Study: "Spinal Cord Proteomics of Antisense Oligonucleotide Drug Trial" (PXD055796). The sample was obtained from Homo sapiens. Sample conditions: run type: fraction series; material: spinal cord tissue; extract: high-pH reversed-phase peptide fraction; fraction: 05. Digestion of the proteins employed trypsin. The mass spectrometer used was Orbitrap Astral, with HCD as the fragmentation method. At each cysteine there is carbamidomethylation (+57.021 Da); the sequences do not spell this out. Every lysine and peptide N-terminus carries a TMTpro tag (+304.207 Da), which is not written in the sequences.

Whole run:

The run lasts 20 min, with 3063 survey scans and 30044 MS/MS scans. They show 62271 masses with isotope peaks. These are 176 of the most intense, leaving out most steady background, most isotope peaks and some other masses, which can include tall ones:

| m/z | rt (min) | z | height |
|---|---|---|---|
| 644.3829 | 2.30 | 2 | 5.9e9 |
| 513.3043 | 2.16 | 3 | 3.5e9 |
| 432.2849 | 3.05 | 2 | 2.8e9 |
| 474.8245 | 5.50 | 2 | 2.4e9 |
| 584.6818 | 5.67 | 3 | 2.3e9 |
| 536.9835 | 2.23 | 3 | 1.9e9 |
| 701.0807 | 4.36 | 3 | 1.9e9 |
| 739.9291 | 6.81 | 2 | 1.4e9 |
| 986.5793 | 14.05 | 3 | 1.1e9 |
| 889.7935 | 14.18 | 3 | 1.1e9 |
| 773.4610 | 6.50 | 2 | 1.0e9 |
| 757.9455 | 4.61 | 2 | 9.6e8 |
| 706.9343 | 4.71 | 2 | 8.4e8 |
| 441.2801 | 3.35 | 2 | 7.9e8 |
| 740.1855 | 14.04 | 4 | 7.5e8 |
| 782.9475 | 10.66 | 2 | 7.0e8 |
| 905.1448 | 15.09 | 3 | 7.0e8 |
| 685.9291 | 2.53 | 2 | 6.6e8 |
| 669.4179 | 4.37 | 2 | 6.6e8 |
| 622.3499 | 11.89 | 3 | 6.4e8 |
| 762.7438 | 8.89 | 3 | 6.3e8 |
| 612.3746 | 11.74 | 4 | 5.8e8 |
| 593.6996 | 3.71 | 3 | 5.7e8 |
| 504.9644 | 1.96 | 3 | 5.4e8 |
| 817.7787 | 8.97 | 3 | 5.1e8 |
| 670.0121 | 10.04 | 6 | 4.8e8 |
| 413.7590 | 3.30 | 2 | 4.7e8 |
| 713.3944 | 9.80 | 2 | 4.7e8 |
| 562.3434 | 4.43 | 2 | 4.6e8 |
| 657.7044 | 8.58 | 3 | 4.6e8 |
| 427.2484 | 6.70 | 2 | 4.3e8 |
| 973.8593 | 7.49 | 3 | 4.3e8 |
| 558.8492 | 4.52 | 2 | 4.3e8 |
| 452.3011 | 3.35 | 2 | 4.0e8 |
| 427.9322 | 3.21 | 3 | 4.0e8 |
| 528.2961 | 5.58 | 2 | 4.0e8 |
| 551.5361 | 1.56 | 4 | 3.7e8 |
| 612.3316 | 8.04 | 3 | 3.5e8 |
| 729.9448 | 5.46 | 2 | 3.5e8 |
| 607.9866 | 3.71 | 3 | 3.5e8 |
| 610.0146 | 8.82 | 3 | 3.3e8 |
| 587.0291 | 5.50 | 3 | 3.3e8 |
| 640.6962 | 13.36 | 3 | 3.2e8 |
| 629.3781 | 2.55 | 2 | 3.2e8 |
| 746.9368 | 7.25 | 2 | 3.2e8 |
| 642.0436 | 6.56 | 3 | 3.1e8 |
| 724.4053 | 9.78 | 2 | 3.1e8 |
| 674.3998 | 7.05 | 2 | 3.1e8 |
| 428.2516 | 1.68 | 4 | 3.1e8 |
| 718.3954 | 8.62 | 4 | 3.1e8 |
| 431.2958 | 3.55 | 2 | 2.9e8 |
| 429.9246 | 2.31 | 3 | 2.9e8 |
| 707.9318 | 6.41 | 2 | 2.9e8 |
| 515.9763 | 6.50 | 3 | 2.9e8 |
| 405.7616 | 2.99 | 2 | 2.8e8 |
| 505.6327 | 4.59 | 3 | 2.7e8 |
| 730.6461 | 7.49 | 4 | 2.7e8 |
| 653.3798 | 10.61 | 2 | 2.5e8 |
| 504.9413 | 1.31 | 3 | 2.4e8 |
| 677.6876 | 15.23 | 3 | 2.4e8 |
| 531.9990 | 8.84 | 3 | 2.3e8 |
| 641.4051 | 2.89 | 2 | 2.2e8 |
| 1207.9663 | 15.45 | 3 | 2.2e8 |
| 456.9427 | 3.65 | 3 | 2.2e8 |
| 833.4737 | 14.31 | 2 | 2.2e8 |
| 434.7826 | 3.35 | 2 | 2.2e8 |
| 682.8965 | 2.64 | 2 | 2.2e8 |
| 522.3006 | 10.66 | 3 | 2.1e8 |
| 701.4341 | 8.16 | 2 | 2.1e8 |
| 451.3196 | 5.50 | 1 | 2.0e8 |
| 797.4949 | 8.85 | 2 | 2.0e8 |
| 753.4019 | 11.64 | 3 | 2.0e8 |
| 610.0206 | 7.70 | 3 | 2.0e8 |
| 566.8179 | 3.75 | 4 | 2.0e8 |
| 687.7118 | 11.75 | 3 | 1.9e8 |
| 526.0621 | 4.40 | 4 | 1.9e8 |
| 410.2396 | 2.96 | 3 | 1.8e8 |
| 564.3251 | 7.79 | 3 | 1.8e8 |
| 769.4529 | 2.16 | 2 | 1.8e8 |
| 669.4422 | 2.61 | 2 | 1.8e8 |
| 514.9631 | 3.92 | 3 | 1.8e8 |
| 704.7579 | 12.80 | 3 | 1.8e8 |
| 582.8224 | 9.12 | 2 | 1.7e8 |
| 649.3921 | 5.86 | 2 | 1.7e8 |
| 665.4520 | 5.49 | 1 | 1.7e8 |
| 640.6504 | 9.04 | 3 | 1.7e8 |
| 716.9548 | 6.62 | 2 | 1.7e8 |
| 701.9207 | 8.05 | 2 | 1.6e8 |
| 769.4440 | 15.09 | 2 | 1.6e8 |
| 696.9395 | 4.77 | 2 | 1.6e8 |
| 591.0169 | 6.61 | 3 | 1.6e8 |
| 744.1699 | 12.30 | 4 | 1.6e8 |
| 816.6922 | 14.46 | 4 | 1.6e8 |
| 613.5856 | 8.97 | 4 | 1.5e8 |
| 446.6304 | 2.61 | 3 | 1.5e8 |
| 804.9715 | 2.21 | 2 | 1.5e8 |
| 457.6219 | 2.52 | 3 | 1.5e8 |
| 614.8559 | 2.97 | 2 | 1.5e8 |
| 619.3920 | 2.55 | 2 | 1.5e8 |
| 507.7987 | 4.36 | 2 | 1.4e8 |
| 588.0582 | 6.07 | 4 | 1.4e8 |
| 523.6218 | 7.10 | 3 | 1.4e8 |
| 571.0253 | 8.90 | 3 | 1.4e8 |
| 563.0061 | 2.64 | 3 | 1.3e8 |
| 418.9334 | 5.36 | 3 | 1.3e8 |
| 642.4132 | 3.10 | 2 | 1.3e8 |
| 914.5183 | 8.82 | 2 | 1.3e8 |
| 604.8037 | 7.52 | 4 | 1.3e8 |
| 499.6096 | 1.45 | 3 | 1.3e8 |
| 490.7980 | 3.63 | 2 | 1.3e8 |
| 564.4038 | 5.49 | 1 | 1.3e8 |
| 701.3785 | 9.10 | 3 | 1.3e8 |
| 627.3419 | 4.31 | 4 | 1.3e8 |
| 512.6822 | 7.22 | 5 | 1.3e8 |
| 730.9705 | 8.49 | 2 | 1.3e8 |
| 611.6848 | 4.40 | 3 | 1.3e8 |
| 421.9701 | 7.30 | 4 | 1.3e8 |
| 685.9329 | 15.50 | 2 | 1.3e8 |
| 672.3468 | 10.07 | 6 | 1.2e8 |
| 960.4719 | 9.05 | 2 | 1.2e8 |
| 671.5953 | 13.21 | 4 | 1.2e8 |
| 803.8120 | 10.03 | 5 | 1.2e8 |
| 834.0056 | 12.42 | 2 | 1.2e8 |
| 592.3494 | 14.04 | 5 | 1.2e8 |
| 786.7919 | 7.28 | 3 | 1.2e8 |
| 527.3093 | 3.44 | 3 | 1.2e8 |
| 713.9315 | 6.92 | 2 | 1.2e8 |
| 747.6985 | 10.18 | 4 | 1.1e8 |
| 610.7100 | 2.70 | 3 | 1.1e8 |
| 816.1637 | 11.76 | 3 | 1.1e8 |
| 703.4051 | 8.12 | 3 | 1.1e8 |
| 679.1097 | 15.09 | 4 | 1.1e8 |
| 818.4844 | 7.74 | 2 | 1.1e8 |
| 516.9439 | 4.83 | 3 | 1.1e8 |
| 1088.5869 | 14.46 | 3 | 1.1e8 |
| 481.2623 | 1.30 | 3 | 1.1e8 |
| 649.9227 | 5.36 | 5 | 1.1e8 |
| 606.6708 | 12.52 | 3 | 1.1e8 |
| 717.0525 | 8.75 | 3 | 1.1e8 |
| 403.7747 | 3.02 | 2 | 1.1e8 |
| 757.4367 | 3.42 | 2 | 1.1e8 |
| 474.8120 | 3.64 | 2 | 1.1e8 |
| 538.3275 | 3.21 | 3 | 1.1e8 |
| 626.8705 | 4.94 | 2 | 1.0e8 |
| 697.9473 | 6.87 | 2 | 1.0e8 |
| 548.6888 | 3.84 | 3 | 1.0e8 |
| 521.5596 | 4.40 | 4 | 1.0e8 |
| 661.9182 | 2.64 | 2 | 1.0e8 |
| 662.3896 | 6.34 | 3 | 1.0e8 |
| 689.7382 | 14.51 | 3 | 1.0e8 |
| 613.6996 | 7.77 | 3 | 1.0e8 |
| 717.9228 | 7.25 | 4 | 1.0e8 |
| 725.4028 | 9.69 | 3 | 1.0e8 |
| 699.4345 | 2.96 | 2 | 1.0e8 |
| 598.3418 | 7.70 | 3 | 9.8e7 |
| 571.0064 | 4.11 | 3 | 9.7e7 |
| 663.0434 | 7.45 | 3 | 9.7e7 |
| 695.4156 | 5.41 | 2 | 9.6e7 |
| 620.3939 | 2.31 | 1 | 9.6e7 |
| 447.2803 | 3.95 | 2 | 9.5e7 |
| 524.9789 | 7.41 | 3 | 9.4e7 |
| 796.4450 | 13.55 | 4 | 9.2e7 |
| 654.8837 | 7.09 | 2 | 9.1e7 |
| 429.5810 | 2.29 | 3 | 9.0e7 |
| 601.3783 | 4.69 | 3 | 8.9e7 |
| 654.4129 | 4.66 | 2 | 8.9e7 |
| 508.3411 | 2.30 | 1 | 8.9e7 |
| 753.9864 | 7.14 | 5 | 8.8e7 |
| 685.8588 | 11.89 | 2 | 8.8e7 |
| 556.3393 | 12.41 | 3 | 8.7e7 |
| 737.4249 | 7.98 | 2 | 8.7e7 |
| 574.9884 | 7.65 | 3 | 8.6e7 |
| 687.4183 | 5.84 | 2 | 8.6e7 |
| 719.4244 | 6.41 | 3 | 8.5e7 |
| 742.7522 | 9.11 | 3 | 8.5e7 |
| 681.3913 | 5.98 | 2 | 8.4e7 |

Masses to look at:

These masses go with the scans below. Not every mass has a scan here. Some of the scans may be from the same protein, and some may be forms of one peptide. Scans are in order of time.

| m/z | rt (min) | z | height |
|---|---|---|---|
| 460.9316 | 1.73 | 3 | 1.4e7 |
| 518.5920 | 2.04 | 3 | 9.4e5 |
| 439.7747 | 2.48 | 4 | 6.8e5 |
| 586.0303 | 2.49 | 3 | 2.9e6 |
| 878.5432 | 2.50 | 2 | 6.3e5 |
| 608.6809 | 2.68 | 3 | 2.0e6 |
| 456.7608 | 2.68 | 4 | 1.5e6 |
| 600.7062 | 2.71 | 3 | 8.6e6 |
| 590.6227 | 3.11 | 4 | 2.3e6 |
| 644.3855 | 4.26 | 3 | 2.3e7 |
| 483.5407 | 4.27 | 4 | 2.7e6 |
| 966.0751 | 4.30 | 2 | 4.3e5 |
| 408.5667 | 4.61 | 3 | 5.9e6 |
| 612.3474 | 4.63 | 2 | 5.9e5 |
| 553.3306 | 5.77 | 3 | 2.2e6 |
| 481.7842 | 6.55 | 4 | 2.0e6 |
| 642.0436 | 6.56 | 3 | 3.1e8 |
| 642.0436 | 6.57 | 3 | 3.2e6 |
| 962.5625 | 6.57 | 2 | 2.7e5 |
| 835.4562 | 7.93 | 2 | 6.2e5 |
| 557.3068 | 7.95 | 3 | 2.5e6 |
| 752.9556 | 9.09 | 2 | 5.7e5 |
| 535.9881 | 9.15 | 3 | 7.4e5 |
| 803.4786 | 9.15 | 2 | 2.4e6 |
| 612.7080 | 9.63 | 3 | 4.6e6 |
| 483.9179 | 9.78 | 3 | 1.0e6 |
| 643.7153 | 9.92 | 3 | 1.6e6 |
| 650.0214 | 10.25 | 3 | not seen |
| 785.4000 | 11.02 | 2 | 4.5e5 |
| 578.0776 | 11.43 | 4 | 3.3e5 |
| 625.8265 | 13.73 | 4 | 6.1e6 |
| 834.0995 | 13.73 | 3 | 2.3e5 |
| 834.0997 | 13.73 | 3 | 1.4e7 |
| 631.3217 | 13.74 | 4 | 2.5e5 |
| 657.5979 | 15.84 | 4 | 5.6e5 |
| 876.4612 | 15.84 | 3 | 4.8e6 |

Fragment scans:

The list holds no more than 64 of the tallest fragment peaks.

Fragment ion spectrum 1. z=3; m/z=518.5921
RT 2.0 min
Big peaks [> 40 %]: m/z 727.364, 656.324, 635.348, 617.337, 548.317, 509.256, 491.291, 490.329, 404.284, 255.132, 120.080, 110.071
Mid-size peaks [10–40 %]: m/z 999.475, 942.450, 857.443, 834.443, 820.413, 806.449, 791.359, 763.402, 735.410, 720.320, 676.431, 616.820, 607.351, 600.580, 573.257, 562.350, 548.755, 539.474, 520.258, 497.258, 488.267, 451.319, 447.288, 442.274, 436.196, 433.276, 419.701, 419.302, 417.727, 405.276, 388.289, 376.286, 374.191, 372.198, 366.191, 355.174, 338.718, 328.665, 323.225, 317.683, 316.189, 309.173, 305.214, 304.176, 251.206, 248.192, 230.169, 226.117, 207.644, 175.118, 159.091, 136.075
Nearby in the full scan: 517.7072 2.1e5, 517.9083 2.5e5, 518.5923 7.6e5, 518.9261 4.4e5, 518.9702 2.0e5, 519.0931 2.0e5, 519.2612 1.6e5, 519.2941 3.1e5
Fragment matches: imm. H = 110.071, imm. F = 120.080, imm. W = 159.091, y1 = 175.118, intact tag = 305.214, y3-CH4SO = 372.198, y3 = 436.196, b1 = 491.291, p-CH4SO^3+ = 497.258, y4-CH4SO = 509.256, b2 = 548.317, y4 = 573.257, a3 = 607.351, b8^2+ = 616.820, b3-H2O = 617.337, b3 = 635.348, y5-CH4SO = 656.324, y5 = 720.320, y6-CH4SO = 727.364, a4 = 735.410, b4 = 763.402, y6 = 791.359, a5 = 806.449, b5 = 834.443, y8-CH4SO = 942.450, y9-CH4SO = 999.475
Potential peptides:
- WGSQAFHNM[Oxidation]R 99%
Source protein: Cytoplasmic aconitate hydratase (ACO1, P21399)

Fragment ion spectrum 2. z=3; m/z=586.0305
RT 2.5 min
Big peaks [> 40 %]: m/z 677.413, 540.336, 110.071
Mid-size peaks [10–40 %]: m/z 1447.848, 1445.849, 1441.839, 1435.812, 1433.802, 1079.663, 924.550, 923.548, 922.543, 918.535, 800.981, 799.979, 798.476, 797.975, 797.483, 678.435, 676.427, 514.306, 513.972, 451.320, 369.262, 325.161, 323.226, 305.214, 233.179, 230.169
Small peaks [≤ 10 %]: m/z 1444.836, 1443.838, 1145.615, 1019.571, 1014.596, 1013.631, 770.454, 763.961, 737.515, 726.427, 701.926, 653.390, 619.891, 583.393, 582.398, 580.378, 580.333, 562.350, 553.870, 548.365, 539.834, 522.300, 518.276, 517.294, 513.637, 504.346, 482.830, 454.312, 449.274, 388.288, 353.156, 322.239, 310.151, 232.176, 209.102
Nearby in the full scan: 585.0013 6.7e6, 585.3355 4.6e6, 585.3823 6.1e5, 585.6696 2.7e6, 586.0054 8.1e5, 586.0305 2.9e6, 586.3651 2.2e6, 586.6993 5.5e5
Fragment matches: intact tag = 305.214, b1^2+ = 369.262, y1 = 451.320, b3^2+ = 454.312, b4^2+ = 482.830, b5^2+ = 540.336, y2-H2O = 562.350, b7^2+ = 653.390, y3 = 677.413, b1 = 737.515, y7 = 1019.571, b5 = 1079.663
Potential peptides:
- KLGGDPEK 95%
Source protein: Cytoplasmic aconitate hydratase (ACO1, P21399)

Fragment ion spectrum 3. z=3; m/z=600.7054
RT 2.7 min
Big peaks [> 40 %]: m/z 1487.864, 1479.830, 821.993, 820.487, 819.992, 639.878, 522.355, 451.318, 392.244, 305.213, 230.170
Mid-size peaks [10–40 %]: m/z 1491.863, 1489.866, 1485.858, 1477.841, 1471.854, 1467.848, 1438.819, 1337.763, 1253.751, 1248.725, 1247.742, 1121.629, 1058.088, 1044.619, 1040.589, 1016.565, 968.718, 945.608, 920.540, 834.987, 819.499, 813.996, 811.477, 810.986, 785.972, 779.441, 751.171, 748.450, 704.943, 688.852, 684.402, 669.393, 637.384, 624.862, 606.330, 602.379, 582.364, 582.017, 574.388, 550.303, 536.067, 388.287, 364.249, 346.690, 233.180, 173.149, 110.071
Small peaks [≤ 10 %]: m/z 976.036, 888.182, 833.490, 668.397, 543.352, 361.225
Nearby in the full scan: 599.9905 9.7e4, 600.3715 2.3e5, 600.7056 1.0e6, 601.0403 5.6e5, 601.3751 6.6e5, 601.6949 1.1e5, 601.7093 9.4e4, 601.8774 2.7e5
Fragment matches: intact tag = 305.213, a1 = 364.249, b1 = 392.244, y1 = 451.318, y2 = 522.355, a3 = 574.388, b5^2+ = 582.364, b3 = 602.379, y3 = 637.384, b6^2+ = 639.878, y7^2+ = 704.943
Potential peptides:
- SPLKEDAK 65%
Source protein: Neurofilament heavy polypeptide (NEFH, P12036), if the peptide is right

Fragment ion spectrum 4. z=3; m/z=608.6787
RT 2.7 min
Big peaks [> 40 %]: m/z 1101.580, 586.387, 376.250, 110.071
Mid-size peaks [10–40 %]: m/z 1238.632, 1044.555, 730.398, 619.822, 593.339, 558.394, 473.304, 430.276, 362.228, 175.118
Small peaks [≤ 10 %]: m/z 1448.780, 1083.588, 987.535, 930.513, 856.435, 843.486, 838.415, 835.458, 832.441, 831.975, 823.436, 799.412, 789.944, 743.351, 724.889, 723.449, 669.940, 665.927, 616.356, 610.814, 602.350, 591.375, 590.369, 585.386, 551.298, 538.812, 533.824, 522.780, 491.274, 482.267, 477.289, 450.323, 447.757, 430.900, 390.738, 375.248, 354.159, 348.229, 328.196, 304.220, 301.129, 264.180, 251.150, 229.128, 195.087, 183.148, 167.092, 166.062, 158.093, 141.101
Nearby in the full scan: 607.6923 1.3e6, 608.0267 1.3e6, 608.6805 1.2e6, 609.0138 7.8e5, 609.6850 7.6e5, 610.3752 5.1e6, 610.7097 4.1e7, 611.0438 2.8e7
Fragment matches: imm. H = 110.071, y1-NH3 = 158.093, internal-HG-CO = 167.092, y1 = 175.118, internal-HG = 195.087, y2-NH3 = 229.128, internal-LH = 251.150, internal-HY = 301.129, b4^2+ = 362.228, b1 = 376.250, b5^2+ = 390.738, y4 = 430.276, b7^2+ = 447.757, b2 = 473.304, b8-H2O^2+ = 482.267, b8^2+ = 491.274, y10^2+ = 522.780, b9-H2O^2+ = 538.812, y11^2+ = 551.298, a3 = 558.394, b3 = 586.387, y5 = 593.339, y12-H2O^2+ = 610.814, y12^2+ = 619.822, b4 = 723.449, y14^2+ = 724.889, y6 = 730.398, b13^2+ = 789.944, y7 = 843.486, y8 = 930.513, y9 = 987.535, y10 = 1044.555, y11 = 1101.580, y12 = 1238.632, y14 = 1448.780
Potential peptides:
- APLHGGGSLHYALAR 99%
Source protein: Neurofilament heavy polypeptide (NEFH, P12036)

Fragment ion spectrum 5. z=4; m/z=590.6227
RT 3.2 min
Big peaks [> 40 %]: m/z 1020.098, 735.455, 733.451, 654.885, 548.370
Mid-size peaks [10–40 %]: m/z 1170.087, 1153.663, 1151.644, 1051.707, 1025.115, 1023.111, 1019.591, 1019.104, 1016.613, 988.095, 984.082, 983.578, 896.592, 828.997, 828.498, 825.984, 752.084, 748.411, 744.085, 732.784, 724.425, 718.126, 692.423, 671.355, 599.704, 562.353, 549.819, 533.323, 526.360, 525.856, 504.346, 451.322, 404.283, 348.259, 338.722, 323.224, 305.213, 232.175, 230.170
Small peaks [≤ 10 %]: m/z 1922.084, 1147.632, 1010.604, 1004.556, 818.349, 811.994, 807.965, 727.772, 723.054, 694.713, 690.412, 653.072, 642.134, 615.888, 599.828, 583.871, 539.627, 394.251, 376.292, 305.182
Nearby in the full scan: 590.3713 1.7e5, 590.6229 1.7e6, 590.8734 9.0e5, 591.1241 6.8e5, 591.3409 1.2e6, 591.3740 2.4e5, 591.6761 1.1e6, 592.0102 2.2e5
Fragment matches: intact tag = 305.213, a1 = 376.292, b1 = 404.283, y1 = 451.322, y4^2+ = 526.360, b2 = 533.323, y2 = 548.370, y5^2+ = 583.871, b6^2+ = 654.885, b7^2+ = 690.412, internal-KEDA = 748.411, y4 = 1051.707
Potential peptides:
- VEVKEDAKPK 99%
Source protein: Neurofilament heavy polypeptide (NEFH, P12036)

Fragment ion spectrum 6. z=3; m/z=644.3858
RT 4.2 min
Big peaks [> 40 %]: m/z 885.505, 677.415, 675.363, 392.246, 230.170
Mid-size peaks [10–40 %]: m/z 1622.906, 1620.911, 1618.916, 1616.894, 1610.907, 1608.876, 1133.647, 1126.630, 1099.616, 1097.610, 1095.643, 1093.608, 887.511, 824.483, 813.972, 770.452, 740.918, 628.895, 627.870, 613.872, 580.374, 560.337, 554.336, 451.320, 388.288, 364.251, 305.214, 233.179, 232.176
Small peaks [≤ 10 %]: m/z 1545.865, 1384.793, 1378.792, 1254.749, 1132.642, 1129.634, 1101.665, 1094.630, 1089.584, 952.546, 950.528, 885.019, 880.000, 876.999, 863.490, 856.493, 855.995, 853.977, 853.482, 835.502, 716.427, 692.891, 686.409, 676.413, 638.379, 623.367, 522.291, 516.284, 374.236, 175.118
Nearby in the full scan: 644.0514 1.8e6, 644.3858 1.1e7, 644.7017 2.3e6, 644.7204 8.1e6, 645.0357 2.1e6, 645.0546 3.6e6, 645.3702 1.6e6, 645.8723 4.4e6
Fragment matches: intact tag = 305.214, a1 = 364.251, b1 = 392.246, y1 = 451.320, b5^2+ = 554.336, b3 = 560.337, internal-KF = 580.374, b6^2+ = 627.870, y5^2+ = 628.895, p-H2O^3+ = 638.379, b4 = 675.363, y3 = 677.415, y6^2+ = 686.409, internal-PADK = 716.427, b8^2+ = 740.918, y8^2+ = 770.452, y4 = 824.483, internal-PADKF = 863.490
Potential peptides:
- SPADKFPEK 99%
Source protein: Neurofilament heavy polypeptide (NEFH, P12036)

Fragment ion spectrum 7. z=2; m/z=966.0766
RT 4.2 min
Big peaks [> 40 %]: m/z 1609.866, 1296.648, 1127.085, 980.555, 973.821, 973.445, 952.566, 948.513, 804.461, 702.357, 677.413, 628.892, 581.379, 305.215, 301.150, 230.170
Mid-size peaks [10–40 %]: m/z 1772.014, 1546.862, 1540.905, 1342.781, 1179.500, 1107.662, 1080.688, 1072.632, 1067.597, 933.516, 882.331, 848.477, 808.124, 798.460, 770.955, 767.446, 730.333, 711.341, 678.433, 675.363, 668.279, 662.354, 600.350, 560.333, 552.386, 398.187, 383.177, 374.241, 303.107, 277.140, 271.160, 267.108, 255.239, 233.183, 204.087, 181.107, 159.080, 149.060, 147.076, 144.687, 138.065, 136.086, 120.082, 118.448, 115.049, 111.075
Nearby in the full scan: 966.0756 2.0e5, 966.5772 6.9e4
The same neutral mass as scan 6, at another charge and at about the same time. Recurring here: scan 6's b3, b4, y3 and y5^2+.
Fragment matches: imm. F = 120.082, intact tag = 305.215, b3 = 560.333, y5^2+ = 628.892, b4 = 675.363, y3 = 677.413, b5 = 1107.662
Potential peptides:
- SPADKFPEK 90%
Source protein: Neurofilament heavy polypeptide (NEFH, P12036)

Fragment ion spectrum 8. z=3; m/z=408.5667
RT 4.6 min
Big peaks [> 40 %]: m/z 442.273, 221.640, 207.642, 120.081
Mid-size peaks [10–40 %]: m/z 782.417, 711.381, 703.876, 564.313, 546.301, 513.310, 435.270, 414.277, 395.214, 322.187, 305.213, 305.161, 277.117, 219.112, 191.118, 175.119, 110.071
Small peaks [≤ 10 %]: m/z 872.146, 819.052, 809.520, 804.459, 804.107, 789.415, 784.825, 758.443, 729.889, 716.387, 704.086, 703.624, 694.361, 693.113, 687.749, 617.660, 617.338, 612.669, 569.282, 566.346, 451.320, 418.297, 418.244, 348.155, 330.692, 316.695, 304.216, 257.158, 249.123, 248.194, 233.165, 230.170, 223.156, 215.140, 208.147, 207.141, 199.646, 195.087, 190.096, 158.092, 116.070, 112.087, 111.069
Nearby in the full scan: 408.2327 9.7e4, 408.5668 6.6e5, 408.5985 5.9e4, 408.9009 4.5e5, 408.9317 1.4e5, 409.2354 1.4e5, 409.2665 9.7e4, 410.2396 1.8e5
Fragment matches: imm. H = 110.071, imm. R-NH3 = 112.087, imm. F = 120.081, y1-NH3 = 158.092, y1 = 175.119, internal-AF-CO = 191.118, internal-AF = 219.112, b1^2+ = 221.640, internal-FE-CO = 249.123, b2^2+ = 257.158, internal-FE = 277.117, y2-NH3 = 305.161, intact tag = 305.213, y2 = 322.187, b3^2+ = 330.692, internal-AFE = 348.155, b4^2+ = 395.214, a1 = 414.277, y3-NH3 = 418.244, y3 = 435.270, b1 = 442.273, b2 = 513.310, y4-H2O = 546.301, y4 = 564.313, y5 = 711.381, y6 = 782.417, b4 = 789.415
Potential peptides:
- HAFEIFR 99%
Source protein: Cullin-3 (CUL3, Q13618)

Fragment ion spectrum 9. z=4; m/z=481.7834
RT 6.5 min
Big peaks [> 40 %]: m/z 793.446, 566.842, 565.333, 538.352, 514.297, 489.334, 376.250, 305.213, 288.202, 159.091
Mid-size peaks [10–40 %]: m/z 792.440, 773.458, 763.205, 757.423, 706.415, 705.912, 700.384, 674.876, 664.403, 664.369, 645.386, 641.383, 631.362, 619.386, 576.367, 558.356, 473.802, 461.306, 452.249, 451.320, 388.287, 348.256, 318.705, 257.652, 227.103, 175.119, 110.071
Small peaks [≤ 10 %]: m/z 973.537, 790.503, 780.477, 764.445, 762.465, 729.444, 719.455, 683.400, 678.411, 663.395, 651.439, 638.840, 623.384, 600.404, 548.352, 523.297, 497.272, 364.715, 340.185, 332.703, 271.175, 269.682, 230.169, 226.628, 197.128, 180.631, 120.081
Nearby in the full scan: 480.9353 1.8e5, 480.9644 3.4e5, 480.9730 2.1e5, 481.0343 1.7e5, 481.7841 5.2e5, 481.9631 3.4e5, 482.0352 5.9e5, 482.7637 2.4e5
Fragment matches: imm. W = 159.091, y1 = 175.119, internal-PE = 227.103, y4^2+ = 257.652, y2-NH3 = 271.175, y2 = 288.202, intact tag = 305.213, internal-PEI = 340.185, a1 = 348.256, b1 = 376.250, y5^2+ = 473.802, b2 = 489.334, y4-NH3 = 497.272, y4 = 514.297, b3-H2O = 558.356, y6^2+ = 566.842, b3 = 576.367, internal-WK = 619.386, y7^2+ = 631.362, b4-H2O = 645.386, b4 = 663.395, y8^2+ = 674.876, b7^2+ = 705.912, a5 = 764.445, b5 = 792.440
Potential peptides:
- ALSSEWKPEIR 99%
Source protein: Neural cell adhesion molecule 1 (NCAM1, P13591)

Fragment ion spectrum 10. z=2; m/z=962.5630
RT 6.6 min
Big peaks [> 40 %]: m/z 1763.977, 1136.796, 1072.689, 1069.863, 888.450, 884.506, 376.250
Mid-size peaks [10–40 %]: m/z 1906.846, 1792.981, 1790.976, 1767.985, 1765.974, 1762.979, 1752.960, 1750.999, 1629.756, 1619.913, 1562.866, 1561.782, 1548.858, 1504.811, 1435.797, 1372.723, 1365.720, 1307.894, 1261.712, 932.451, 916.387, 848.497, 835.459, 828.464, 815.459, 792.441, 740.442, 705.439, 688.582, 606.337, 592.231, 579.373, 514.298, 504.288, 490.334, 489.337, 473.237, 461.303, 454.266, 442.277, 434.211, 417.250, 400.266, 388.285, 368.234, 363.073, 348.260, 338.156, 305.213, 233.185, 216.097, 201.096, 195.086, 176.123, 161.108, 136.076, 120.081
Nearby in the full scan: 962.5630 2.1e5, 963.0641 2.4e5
The same neutral mass as scan 9, in a different charge state and at about the same time. The peaks in common include scan 9's b1, b2, b5 and y4.
Fragment matches: intact tag = 305.213, a1 = 348.260, b1 = 376.250, y3 = 417.250, b2 = 489.337, y4 = 514.298, b5 = 792.441, y7 = 1261.712, y9 = 1435.797, y10 = 1548.858, b9-NH3 = 1619.913
Potential peptides:
- ALSSEWKPEIR 99%
Source protein: Neural cell adhesion molecule 1 (NCAM1, P13591)

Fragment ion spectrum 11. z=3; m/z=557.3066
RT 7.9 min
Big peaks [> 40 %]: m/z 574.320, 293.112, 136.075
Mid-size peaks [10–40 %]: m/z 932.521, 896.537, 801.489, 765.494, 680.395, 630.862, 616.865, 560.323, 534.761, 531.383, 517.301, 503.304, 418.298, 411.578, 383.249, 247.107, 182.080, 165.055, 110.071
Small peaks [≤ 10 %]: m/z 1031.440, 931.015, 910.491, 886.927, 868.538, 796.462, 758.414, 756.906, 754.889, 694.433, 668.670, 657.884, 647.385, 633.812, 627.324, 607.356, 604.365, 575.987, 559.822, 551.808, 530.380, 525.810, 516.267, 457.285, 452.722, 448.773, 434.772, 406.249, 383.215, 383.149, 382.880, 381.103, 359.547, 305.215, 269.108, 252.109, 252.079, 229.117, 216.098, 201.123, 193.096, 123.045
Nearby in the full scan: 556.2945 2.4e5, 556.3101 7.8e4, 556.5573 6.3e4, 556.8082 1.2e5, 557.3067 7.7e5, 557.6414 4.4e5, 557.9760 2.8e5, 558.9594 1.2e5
Fragment matches: imm. H = 110.071, imm. Y = 136.075, y1 = 182.080, internal-VE-CO = 201.123, internal-VE = 229.117, internal-HN = 252.109, internal-HM = 269.108, y2-H2O = 293.112, intact tag = 305.215, internal-MHN = 383.149, b4^2+ = 383.249, b1 = 418.298, b5^2+ = 448.773, b6^2+ = 517.301, b2 = 531.383, b7^2+ = 574.320, b8^2+ = 630.862, b9^2+ = 680.395, b4 = 765.494, a5 = 868.538, b5 = 896.537
Potential peptides:
- LLPHMHNIVEY 99%
Source protein: Transportin-1 (TNPO1, Q92973)

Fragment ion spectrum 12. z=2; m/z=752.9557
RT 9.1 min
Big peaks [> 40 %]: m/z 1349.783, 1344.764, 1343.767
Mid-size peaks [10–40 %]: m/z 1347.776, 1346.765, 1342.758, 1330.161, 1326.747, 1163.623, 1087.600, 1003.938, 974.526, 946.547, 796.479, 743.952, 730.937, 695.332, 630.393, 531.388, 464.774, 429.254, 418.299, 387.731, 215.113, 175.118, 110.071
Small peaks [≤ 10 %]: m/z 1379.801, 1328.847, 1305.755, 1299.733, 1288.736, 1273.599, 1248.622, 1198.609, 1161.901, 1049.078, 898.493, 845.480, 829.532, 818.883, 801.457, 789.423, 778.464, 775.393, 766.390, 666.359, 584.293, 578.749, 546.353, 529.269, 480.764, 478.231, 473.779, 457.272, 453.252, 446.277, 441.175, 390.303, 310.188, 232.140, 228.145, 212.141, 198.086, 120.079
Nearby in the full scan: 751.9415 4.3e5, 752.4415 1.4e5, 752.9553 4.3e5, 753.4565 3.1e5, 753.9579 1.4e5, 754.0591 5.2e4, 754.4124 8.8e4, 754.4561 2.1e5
Fragment matches: y1 = 175.118, y2-NH3 = 215.113, y2 = 232.140, a1 = 390.303, b1 = 418.299, y4-NH3 = 429.254, y4 = 446.277, b2 = 531.388, y6 = 630.393, p-H2O^2+ = 743.952, y8 = 845.480, b6 = 946.547, y9 = 974.526, y10 = 1087.600
Potential peptides:
- LLENTAITIGR 99%
Source protein: Transportin-1 (TNPO1, Q92973)

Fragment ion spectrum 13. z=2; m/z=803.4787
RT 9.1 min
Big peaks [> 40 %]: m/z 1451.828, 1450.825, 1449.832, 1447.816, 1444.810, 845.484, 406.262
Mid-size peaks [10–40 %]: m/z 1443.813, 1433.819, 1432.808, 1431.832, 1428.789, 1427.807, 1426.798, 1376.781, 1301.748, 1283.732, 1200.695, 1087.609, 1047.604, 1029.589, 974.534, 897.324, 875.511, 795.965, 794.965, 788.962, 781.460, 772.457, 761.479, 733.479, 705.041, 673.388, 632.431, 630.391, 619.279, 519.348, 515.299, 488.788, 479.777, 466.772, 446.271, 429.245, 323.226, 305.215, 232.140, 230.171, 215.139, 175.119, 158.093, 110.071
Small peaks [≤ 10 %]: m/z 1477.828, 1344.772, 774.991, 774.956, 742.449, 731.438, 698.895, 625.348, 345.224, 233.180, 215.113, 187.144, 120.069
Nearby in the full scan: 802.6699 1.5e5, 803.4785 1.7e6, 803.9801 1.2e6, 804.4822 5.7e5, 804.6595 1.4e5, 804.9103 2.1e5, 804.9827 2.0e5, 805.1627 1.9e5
Relative to scan 12, this peptide measures about 101.05 Da heavier. Shared peaks include scan 12's y1, y2, y4, y6, y8, y9 and y10. Moved by the same mass: that scan's b1 to 519.348 (b2 here), b2 to 632.431 (b3 here), b6 to 1047.604 (b7 here).
Fragment matches: y1-NH3 = 158.093, y1 = 175.119, y2-NH3 = 215.113, y2 = 232.140, intact tag = 305.215, y3 = 345.224, b1 = 406.262, y4-NH3 = 429.245, y4 = 446.271, b2 = 519.348, y6 = 630.391, b3 = 632.431, y7 = 731.438, a4 = 733.479, b4 = 761.479, p-NH3^2+ = 794.965, y8 = 845.484, b5 = 875.511, y9 = 974.534, b7-H2O = 1029.589, b7 = 1047.604, y10 = 1087.609, y11 = 1200.695, b11 = 1431.832
Potential peptides:
- TLLENTAITIGR 99%
Source protein: Transportin-1 (TNPO1, Q92973)

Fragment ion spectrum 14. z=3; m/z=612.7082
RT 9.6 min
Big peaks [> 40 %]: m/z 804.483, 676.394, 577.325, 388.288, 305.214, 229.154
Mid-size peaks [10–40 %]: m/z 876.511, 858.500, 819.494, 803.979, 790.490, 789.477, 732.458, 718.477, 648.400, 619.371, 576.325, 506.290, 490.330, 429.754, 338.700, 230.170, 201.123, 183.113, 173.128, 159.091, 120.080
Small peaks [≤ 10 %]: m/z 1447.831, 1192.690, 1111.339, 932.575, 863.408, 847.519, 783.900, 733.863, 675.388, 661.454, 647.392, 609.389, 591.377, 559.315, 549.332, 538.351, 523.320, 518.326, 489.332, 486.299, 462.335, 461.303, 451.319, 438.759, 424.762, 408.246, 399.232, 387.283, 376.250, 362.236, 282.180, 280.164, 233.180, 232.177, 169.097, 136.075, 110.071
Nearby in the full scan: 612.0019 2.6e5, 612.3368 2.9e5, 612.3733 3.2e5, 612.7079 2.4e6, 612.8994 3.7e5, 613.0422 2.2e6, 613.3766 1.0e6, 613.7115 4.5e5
Fragment matches: internal-IS-CO = 173.128, internal-IS-H2O = 183.113, internal-IS = 201.123, y2 = 229.154, intact tag = 305.214, b1 = 362.236, internal-GK-CO = 462.335, internal-GK = 490.330, b3 = 506.290, a4 = 549.332, b4-H2O = 559.315, b4 = 577.325, internal-EGK = 619.371, a5 = 648.400, y3 = 661.454, b5 = 676.394, y4 = 718.477, internal-LEGK = 732.458, b6 = 789.477, b11^2+ = 804.483, y5 = 847.519, b7-H2O = 858.500, b7 = 876.511
Potential peptides:
- GGSAVISLEGKPL 99%
Source protein: Cofilin-1 (CFL1, P23528)

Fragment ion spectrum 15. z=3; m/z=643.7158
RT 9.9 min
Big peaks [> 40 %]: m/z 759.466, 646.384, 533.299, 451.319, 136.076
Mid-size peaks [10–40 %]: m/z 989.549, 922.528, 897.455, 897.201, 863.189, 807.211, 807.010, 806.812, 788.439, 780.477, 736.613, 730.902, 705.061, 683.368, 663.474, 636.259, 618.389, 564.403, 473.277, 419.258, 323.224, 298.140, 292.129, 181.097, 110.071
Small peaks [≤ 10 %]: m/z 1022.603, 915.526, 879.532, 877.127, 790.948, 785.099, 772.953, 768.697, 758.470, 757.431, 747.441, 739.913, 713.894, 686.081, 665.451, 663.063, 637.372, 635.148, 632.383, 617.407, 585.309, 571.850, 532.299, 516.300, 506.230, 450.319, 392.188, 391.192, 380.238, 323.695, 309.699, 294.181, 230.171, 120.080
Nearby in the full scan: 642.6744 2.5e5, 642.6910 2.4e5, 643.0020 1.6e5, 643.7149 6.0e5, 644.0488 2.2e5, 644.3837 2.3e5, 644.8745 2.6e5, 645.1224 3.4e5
Fragment matches: imm. Y = 136.076, internal-YQ = 292.129, b1 = 419.258, y1 = 451.319, b2 = 533.299, y2 = 564.403, a3 = 618.389, b3 = 646.384, y3 = 665.451, b4 = 759.466, y4 = 780.477, b5 = 922.528
Potential peptides:
- NNLIYQVDTLK 99%
Source protein: Leucine-rich repeat flightless-interacting protein 2 (LRRFIP2, Q9Y608)

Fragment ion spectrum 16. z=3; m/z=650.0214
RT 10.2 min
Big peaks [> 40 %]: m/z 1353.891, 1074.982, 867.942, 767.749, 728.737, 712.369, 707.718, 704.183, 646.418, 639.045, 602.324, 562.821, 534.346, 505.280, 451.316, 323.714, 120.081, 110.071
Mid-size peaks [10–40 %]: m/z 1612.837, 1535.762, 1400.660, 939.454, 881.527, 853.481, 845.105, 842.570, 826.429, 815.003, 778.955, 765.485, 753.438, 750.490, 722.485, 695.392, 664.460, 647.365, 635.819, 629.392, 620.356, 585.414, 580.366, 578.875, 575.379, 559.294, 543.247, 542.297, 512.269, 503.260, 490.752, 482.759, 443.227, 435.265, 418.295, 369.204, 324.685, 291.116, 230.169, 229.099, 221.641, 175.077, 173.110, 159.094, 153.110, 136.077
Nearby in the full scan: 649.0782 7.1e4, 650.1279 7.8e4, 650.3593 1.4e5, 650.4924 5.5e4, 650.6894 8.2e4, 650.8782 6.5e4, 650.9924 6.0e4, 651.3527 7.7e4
Fragment matches: imm. F = 120.081, b3^2+ = 323.714, b1 = 418.295, y1 = 451.316, b2 = 575.379, y2 = 580.366, b3-NH3 = 629.392, b3 = 646.418, y3 = 695.392, y4 = 826.429
Potential peptides:
- IR[Deamidated]AFPMTMDEK 90%
Source protein: Cullin-3 (CUL3, Q13618)

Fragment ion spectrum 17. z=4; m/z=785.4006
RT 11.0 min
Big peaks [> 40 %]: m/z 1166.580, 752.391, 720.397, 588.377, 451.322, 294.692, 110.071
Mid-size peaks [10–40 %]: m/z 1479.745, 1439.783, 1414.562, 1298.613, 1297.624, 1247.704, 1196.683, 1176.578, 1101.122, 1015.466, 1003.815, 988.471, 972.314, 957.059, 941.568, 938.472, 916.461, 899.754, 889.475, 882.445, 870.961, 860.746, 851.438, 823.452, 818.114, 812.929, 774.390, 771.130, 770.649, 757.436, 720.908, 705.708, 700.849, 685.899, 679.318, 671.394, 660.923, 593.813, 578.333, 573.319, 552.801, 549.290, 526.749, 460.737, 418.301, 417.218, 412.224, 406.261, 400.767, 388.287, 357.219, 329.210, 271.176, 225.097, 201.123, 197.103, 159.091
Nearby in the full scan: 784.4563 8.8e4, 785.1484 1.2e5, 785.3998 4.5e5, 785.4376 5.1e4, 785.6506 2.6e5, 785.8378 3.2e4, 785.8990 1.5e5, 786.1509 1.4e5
Fragment matches: imm. H = 110.071, imm. W = 159.091, internal-SH-CO = 197.103, internal-SL = 201.123, internal-SH = 225.097, y2^2+ = 294.692, y4^2+ = 400.767, b1 = 418.301, y1 = 451.322, y7-H2O^2+ = 573.319, b2 = 578.333, y2 = 588.377, y10-CH4SO^2+ = 720.397, y10^2+ = 752.391, b4 = 851.438, b5 = 938.472, b7 = 1166.580, b8 = 1297.624, y10-CH4SO = 1439.783
Potential peptides:
- ICSWSLDMLSHPQDSM[Oxidation]ELVHK as its M+1 isotope 80%
- ICSWSLDMLSHP[Oxidation]QDSMELVHK as its M+1 isotope 10%
Source protein: Cytoplasmic dynein 1 intermediate chain 2 (DYNC1I2, Q13409)

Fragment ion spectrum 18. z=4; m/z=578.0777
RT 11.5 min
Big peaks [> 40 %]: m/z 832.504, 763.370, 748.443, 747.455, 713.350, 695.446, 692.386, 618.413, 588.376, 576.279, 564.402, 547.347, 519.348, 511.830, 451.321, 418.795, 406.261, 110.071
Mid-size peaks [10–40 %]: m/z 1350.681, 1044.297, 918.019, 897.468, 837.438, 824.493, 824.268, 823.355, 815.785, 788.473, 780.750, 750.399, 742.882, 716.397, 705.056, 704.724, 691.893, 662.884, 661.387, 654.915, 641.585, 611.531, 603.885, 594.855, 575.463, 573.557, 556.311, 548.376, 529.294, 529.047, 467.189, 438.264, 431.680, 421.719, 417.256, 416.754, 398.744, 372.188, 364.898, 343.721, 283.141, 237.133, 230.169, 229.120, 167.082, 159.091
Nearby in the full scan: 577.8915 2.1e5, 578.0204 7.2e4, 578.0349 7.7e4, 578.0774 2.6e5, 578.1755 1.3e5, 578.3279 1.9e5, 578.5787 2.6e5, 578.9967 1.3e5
Fragment matches: imm. H = 110.071, internal-NSGL = 372.188, b1 = 406.261, y4^2+ = 416.754, y1 = 451.321, b2 = 519.348, y2 = 564.402, y8^2+ = 594.855, b3 = 618.413, y3 = 695.446, y10^2+ = 716.397, b4 = 747.455, y4 = 832.504, y12-H2O^2+ = 837.438
Potential peptides:
- TIVEMENSGLVHMLK 99%
Source protein: Cullin-3 (CUL3, Q13618)

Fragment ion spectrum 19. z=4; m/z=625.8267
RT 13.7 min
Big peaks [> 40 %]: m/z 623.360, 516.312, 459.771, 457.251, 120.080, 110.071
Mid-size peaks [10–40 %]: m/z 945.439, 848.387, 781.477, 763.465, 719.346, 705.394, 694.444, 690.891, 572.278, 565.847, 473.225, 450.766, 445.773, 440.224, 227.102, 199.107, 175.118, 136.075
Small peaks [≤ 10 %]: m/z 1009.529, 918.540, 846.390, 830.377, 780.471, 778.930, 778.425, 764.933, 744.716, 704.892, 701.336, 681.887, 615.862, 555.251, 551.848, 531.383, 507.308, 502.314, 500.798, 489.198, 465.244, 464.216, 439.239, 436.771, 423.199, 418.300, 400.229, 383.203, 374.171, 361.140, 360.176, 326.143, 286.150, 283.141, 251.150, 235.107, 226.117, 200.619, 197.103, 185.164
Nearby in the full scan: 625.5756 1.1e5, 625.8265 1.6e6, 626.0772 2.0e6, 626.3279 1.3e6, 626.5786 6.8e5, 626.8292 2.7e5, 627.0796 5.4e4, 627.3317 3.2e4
Fragment matches: imm. H = 110.071, imm. F = 120.080, imm. Y = 136.075, y1 = 175.118, internal-PE-CO = 199.107, y3^2+ = 200.619, internal-PQ = 226.117, internal-PE = 227.102, internal-HL = 251.150, internal-GPQ = 283.141, y2-NH3 = 286.150, y6^2+ = 360.176, internal-FPE = 374.171, y3-NH3 = 383.203, y3 = 400.229, b1 = 418.300, y4-H2O = 439.239, y4-NH3 = 440.224, b5-H2O^2+ = 450.766, y4 = 457.251, b5^2+ = 459.771, y8-H2O^2+ = 464.216, internal-HLVD = 465.244, y8^2+ = 473.225, internal-PEFD = 489.198, b6-H2O^2+ = 507.308, b6^2+ = 516.312, b2 = 531.383, y5-NH3 = 555.251, b7^2+ = 565.847, y5 = 572.278, b8^2+ = 623.360, b3 = 694.444, y6-H2O = 701.336, b9^2+ = 704.892, b9^2+ isotope = 705.394, y6 = 719.346, b4-H2O = 763.465, b10^2+ = 778.425, b10^2+ isotope = 778.930, b4 = 781.477, y7-H2O = 830.377, y7 = 848.387, b5 = 918.540, y8 = 945.439
Potential peptides:
- ILYSHLVDYFPEFDGPQR 99%
Source protein: Guanine nucleotide-binding protein subunit alpha-11 (GNA11, P29992)

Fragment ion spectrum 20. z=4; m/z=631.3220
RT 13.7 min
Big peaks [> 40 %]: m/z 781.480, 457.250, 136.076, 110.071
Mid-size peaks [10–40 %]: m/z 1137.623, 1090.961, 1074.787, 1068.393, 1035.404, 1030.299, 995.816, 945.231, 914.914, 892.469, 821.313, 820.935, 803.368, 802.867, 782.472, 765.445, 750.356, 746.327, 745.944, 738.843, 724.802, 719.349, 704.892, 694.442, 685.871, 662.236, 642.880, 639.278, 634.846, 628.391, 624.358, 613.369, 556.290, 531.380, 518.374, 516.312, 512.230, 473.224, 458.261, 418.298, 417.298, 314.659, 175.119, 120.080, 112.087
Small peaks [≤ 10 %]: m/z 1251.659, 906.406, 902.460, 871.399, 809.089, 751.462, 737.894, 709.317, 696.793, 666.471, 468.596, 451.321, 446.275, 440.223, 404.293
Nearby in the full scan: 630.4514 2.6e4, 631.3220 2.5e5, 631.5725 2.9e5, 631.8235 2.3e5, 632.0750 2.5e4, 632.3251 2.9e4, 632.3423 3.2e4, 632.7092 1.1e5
Fragment matches: no assignments
Potential peptides: unassigned

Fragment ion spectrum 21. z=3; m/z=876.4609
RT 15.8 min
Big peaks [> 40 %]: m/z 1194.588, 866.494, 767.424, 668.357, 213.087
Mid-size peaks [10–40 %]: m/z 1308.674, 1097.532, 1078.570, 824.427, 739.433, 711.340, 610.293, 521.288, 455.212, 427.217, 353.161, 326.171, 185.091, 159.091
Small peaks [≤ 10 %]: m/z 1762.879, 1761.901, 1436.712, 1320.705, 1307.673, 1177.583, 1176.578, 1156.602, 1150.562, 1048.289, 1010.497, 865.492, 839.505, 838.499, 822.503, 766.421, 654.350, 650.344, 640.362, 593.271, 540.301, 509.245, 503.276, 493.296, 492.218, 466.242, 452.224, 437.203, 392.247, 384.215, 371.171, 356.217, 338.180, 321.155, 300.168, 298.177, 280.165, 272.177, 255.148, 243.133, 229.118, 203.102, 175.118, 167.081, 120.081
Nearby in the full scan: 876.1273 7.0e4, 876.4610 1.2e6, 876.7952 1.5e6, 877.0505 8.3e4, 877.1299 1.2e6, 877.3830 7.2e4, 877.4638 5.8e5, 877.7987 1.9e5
Fragment matches: imm. F = 120.081, imm. W = 159.091, internal-PS-H2O = 167.081, y1 = 175.118, internal-PS = 185.091, internal-TT = 203.102, internal-PD = 213.087, internal-DL = 229.118, internal-LE = 243.133, internal-WL-CO = 272.177, internal-LPS-H2O = 280.165, internal-LPS = 298.177, internal-WL = 300.168, y2-NH3 = 321.155, internal-PDL = 326.171, y2 = 338.180, internal-PSW-H2O = 353.161, internal-LEL = 356.217, internal-PSW = 371.171, b1 = 392.247, internal-ELPS = 427.217, y3 = 452.224, internal-PDLE = 455.212, y4-NH3 = 492.218, a2 = 493.296, b2-H2O = 503.276, y4 = 509.245, b2 = 521.288, y5-NH3 = 593.271, y5 = 610.293, a3 = 640.362, b3-H2O = 650.344, b3 = 668.357, y6 = 711.340, a4 = 739.433, b4 = 767.424, y7 = 824.427, a5 = 838.499, b5 = 866.494, y8 = 1010.497, b7 = 1078.570, y9 = 1097.532, y10-H2O = 1176.578, y10-H2O isotope = 1177.583, y10 = 1194.588, y11 = 1307.673, b9 = 1320.705, y12 = 1436.712
Potential peptides:
- SEFVVPDLELPSWLTTGNYR 99%
Source protein: Ganglioside GM2 activator (GM2A, P17900)

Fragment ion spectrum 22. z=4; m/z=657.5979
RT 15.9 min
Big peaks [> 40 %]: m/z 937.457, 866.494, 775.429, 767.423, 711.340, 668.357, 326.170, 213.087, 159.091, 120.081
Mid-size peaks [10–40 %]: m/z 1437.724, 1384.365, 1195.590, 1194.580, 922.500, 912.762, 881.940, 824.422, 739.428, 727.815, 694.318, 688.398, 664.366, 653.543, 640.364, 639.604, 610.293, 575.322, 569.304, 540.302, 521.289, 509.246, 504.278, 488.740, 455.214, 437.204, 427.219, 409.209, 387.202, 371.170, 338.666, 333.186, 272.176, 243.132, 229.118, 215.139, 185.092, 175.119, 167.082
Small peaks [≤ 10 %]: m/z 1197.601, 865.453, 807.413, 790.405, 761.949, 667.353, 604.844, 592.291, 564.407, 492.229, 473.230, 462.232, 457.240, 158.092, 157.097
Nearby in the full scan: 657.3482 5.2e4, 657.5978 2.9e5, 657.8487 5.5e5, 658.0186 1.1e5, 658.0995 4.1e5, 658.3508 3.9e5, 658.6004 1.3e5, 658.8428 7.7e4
Same neutral mass as scan 21, in a different charge state and at about the same time. The peaks in common include scan 21's b4, b5, y1, y4, y5, y6, y7 and y10.
Fragment matches: imm. F = 120.081, internal-PS-CO = 157.097, y1-NH3 = 158.092, imm. W = 159.091, internal-PS-H2O = 167.082, y1 = 175.119, internal-PS = 185.092, internal-PD = 213.087, internal-LT = 215.139, internal-DL = 229.118, internal-LE = 243.132, internal-PDL = 326.170, internal-PSW = 371.170, internal-SWL = 387.202, internal-ELPS = 427.219, internal-PDLE = 455.214, y4 = 509.246, b2 = 521.289, y5 = 610.293, a3 = 640.364, b3 = 668.357, y6-NH3 = 694.318, y6 = 711.340, a4 = 739.428, b4 = 767.423, y7 = 824.422, b5 = 866.494, y10 = 1194.580, y10 isotope = 1195.590
Potential peptides:
- SEFVVPDLELPSWLTTGNYR 99%
Source protein: Ganglioside GM2 activator (GM2A, P17900)
Probably mixed in: LMDGSEIFSLLESAR, 3+, precursor 658.02. Ions: y3 = 333.186, y4 = 462.232, b3 = 664.366, y6 = 688.398, y7 = 775.429, y8 = 922.500, b6 = 937.457

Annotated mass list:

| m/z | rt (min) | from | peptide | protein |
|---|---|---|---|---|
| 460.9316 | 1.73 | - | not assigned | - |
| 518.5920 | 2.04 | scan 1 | WGSQAFHNM[Oxidation]R | ACO1 |
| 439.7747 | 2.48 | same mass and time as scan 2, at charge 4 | KLGGDPEK | ACO1 |
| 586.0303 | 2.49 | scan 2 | KLGGDPEK | ACO1 |
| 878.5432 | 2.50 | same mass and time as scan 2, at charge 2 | KLGGDPEK | ACO1 |
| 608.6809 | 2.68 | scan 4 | APLHGGGSLHYALAR | NEFH |
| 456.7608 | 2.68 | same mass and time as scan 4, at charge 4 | APLHGGGSLHYALAR | NEFH |
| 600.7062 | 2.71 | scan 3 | SPLKEDAK (uncertain) | NEFH, if the peptide is right |
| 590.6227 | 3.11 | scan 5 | VEVKEDAKPK | NEFH |
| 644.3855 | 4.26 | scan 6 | SPADKFPEK | NEFH |
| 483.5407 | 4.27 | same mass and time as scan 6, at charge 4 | SPADKFPEK | NEFH |
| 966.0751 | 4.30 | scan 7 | SPADKFPEK | NEFH |
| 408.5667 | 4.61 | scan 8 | HAFEIFR | CUL3 |
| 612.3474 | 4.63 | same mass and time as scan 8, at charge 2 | HAFEIFR | CUL3 |
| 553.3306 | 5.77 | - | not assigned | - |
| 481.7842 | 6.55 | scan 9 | ALSSEWKPEIR | NCAM1 |
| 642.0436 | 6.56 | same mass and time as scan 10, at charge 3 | ALSSEWKPEIR | NCAM1 |
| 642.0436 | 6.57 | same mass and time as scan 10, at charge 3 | ALSSEWKPEIR | NCAM1 |
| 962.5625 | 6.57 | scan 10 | ALSSEWKPEIR | NCAM1 |
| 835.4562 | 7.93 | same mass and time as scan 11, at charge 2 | LLPHMHNIVEY | TNPO1 |
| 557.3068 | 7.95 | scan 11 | LLPHMHNIVEY | TNPO1 |
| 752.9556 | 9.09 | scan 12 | LLENTAITIGR | TNPO1 |
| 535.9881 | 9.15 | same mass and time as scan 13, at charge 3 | TLLENTAITIGR | TNPO1 |
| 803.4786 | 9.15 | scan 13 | TLLENTAITIGR | TNPO1 |
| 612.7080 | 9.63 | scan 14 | GGSAVISLEGKPL | CFL1 |
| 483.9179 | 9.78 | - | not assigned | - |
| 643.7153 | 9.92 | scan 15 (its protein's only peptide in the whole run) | NNLIYQVDTLK | LRRFIP2 (rests on one peptide) |
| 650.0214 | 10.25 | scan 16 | IR[Deamidated]AFPMTMDEK | CUL3 |
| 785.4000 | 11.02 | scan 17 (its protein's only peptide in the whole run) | ICSWSLDMLSHPQDSM[Oxidation]ELVHK as its M+1 isotope (site uncertain) | DYNC1I2 (rests on one peptide) |
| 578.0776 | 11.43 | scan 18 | TIVEMENSGLVHMLK | CUL3 |
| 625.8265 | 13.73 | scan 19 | ILYSHLVDYFPEFDGPQR | GNA11 |
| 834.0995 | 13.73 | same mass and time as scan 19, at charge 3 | ILYSHLVDYFPEFDGPQR | GNA11 |
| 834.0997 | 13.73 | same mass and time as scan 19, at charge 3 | ILYSHLVDYFPEFDGPQR | GNA11 |
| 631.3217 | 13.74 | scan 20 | not assigned | - |
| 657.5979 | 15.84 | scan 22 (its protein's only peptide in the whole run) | SEFVVPDLELPSWLTTGNYR | GM2A (rests on one peptide) |
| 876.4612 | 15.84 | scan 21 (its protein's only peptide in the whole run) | SEFVVPDLELPSWLTTGNYR | GM2A (rests on one peptide) |

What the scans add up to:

- Scans 1 and 2: 2 peptides of Cytoplasmic aconitate hydratase (ACO1, P21399). These scans cover residues 106-113 and 159-168 of its 889 residues.
- Scans 4, 5, 6 and 7: 3 peptides of Neurofilament heavy polypeptide (NEFH, P12036). These scans cover residues 16-30, 776-784 and 914-923 of its 1020 residues. Scan 3 may belong here too.
- Scans 8, 16 and 18: 3 peptides of Cullin-3 (CUL3, Q13618). These scans cover residues 18-28, 275-289 and 530-536 of its 768 residues.
- Scans 11, 12 and 13: 3 peptides of Transportin-1 (TNPO1, Q92973). These scans cover residues 258-268 and 774-785 of its 898 residues.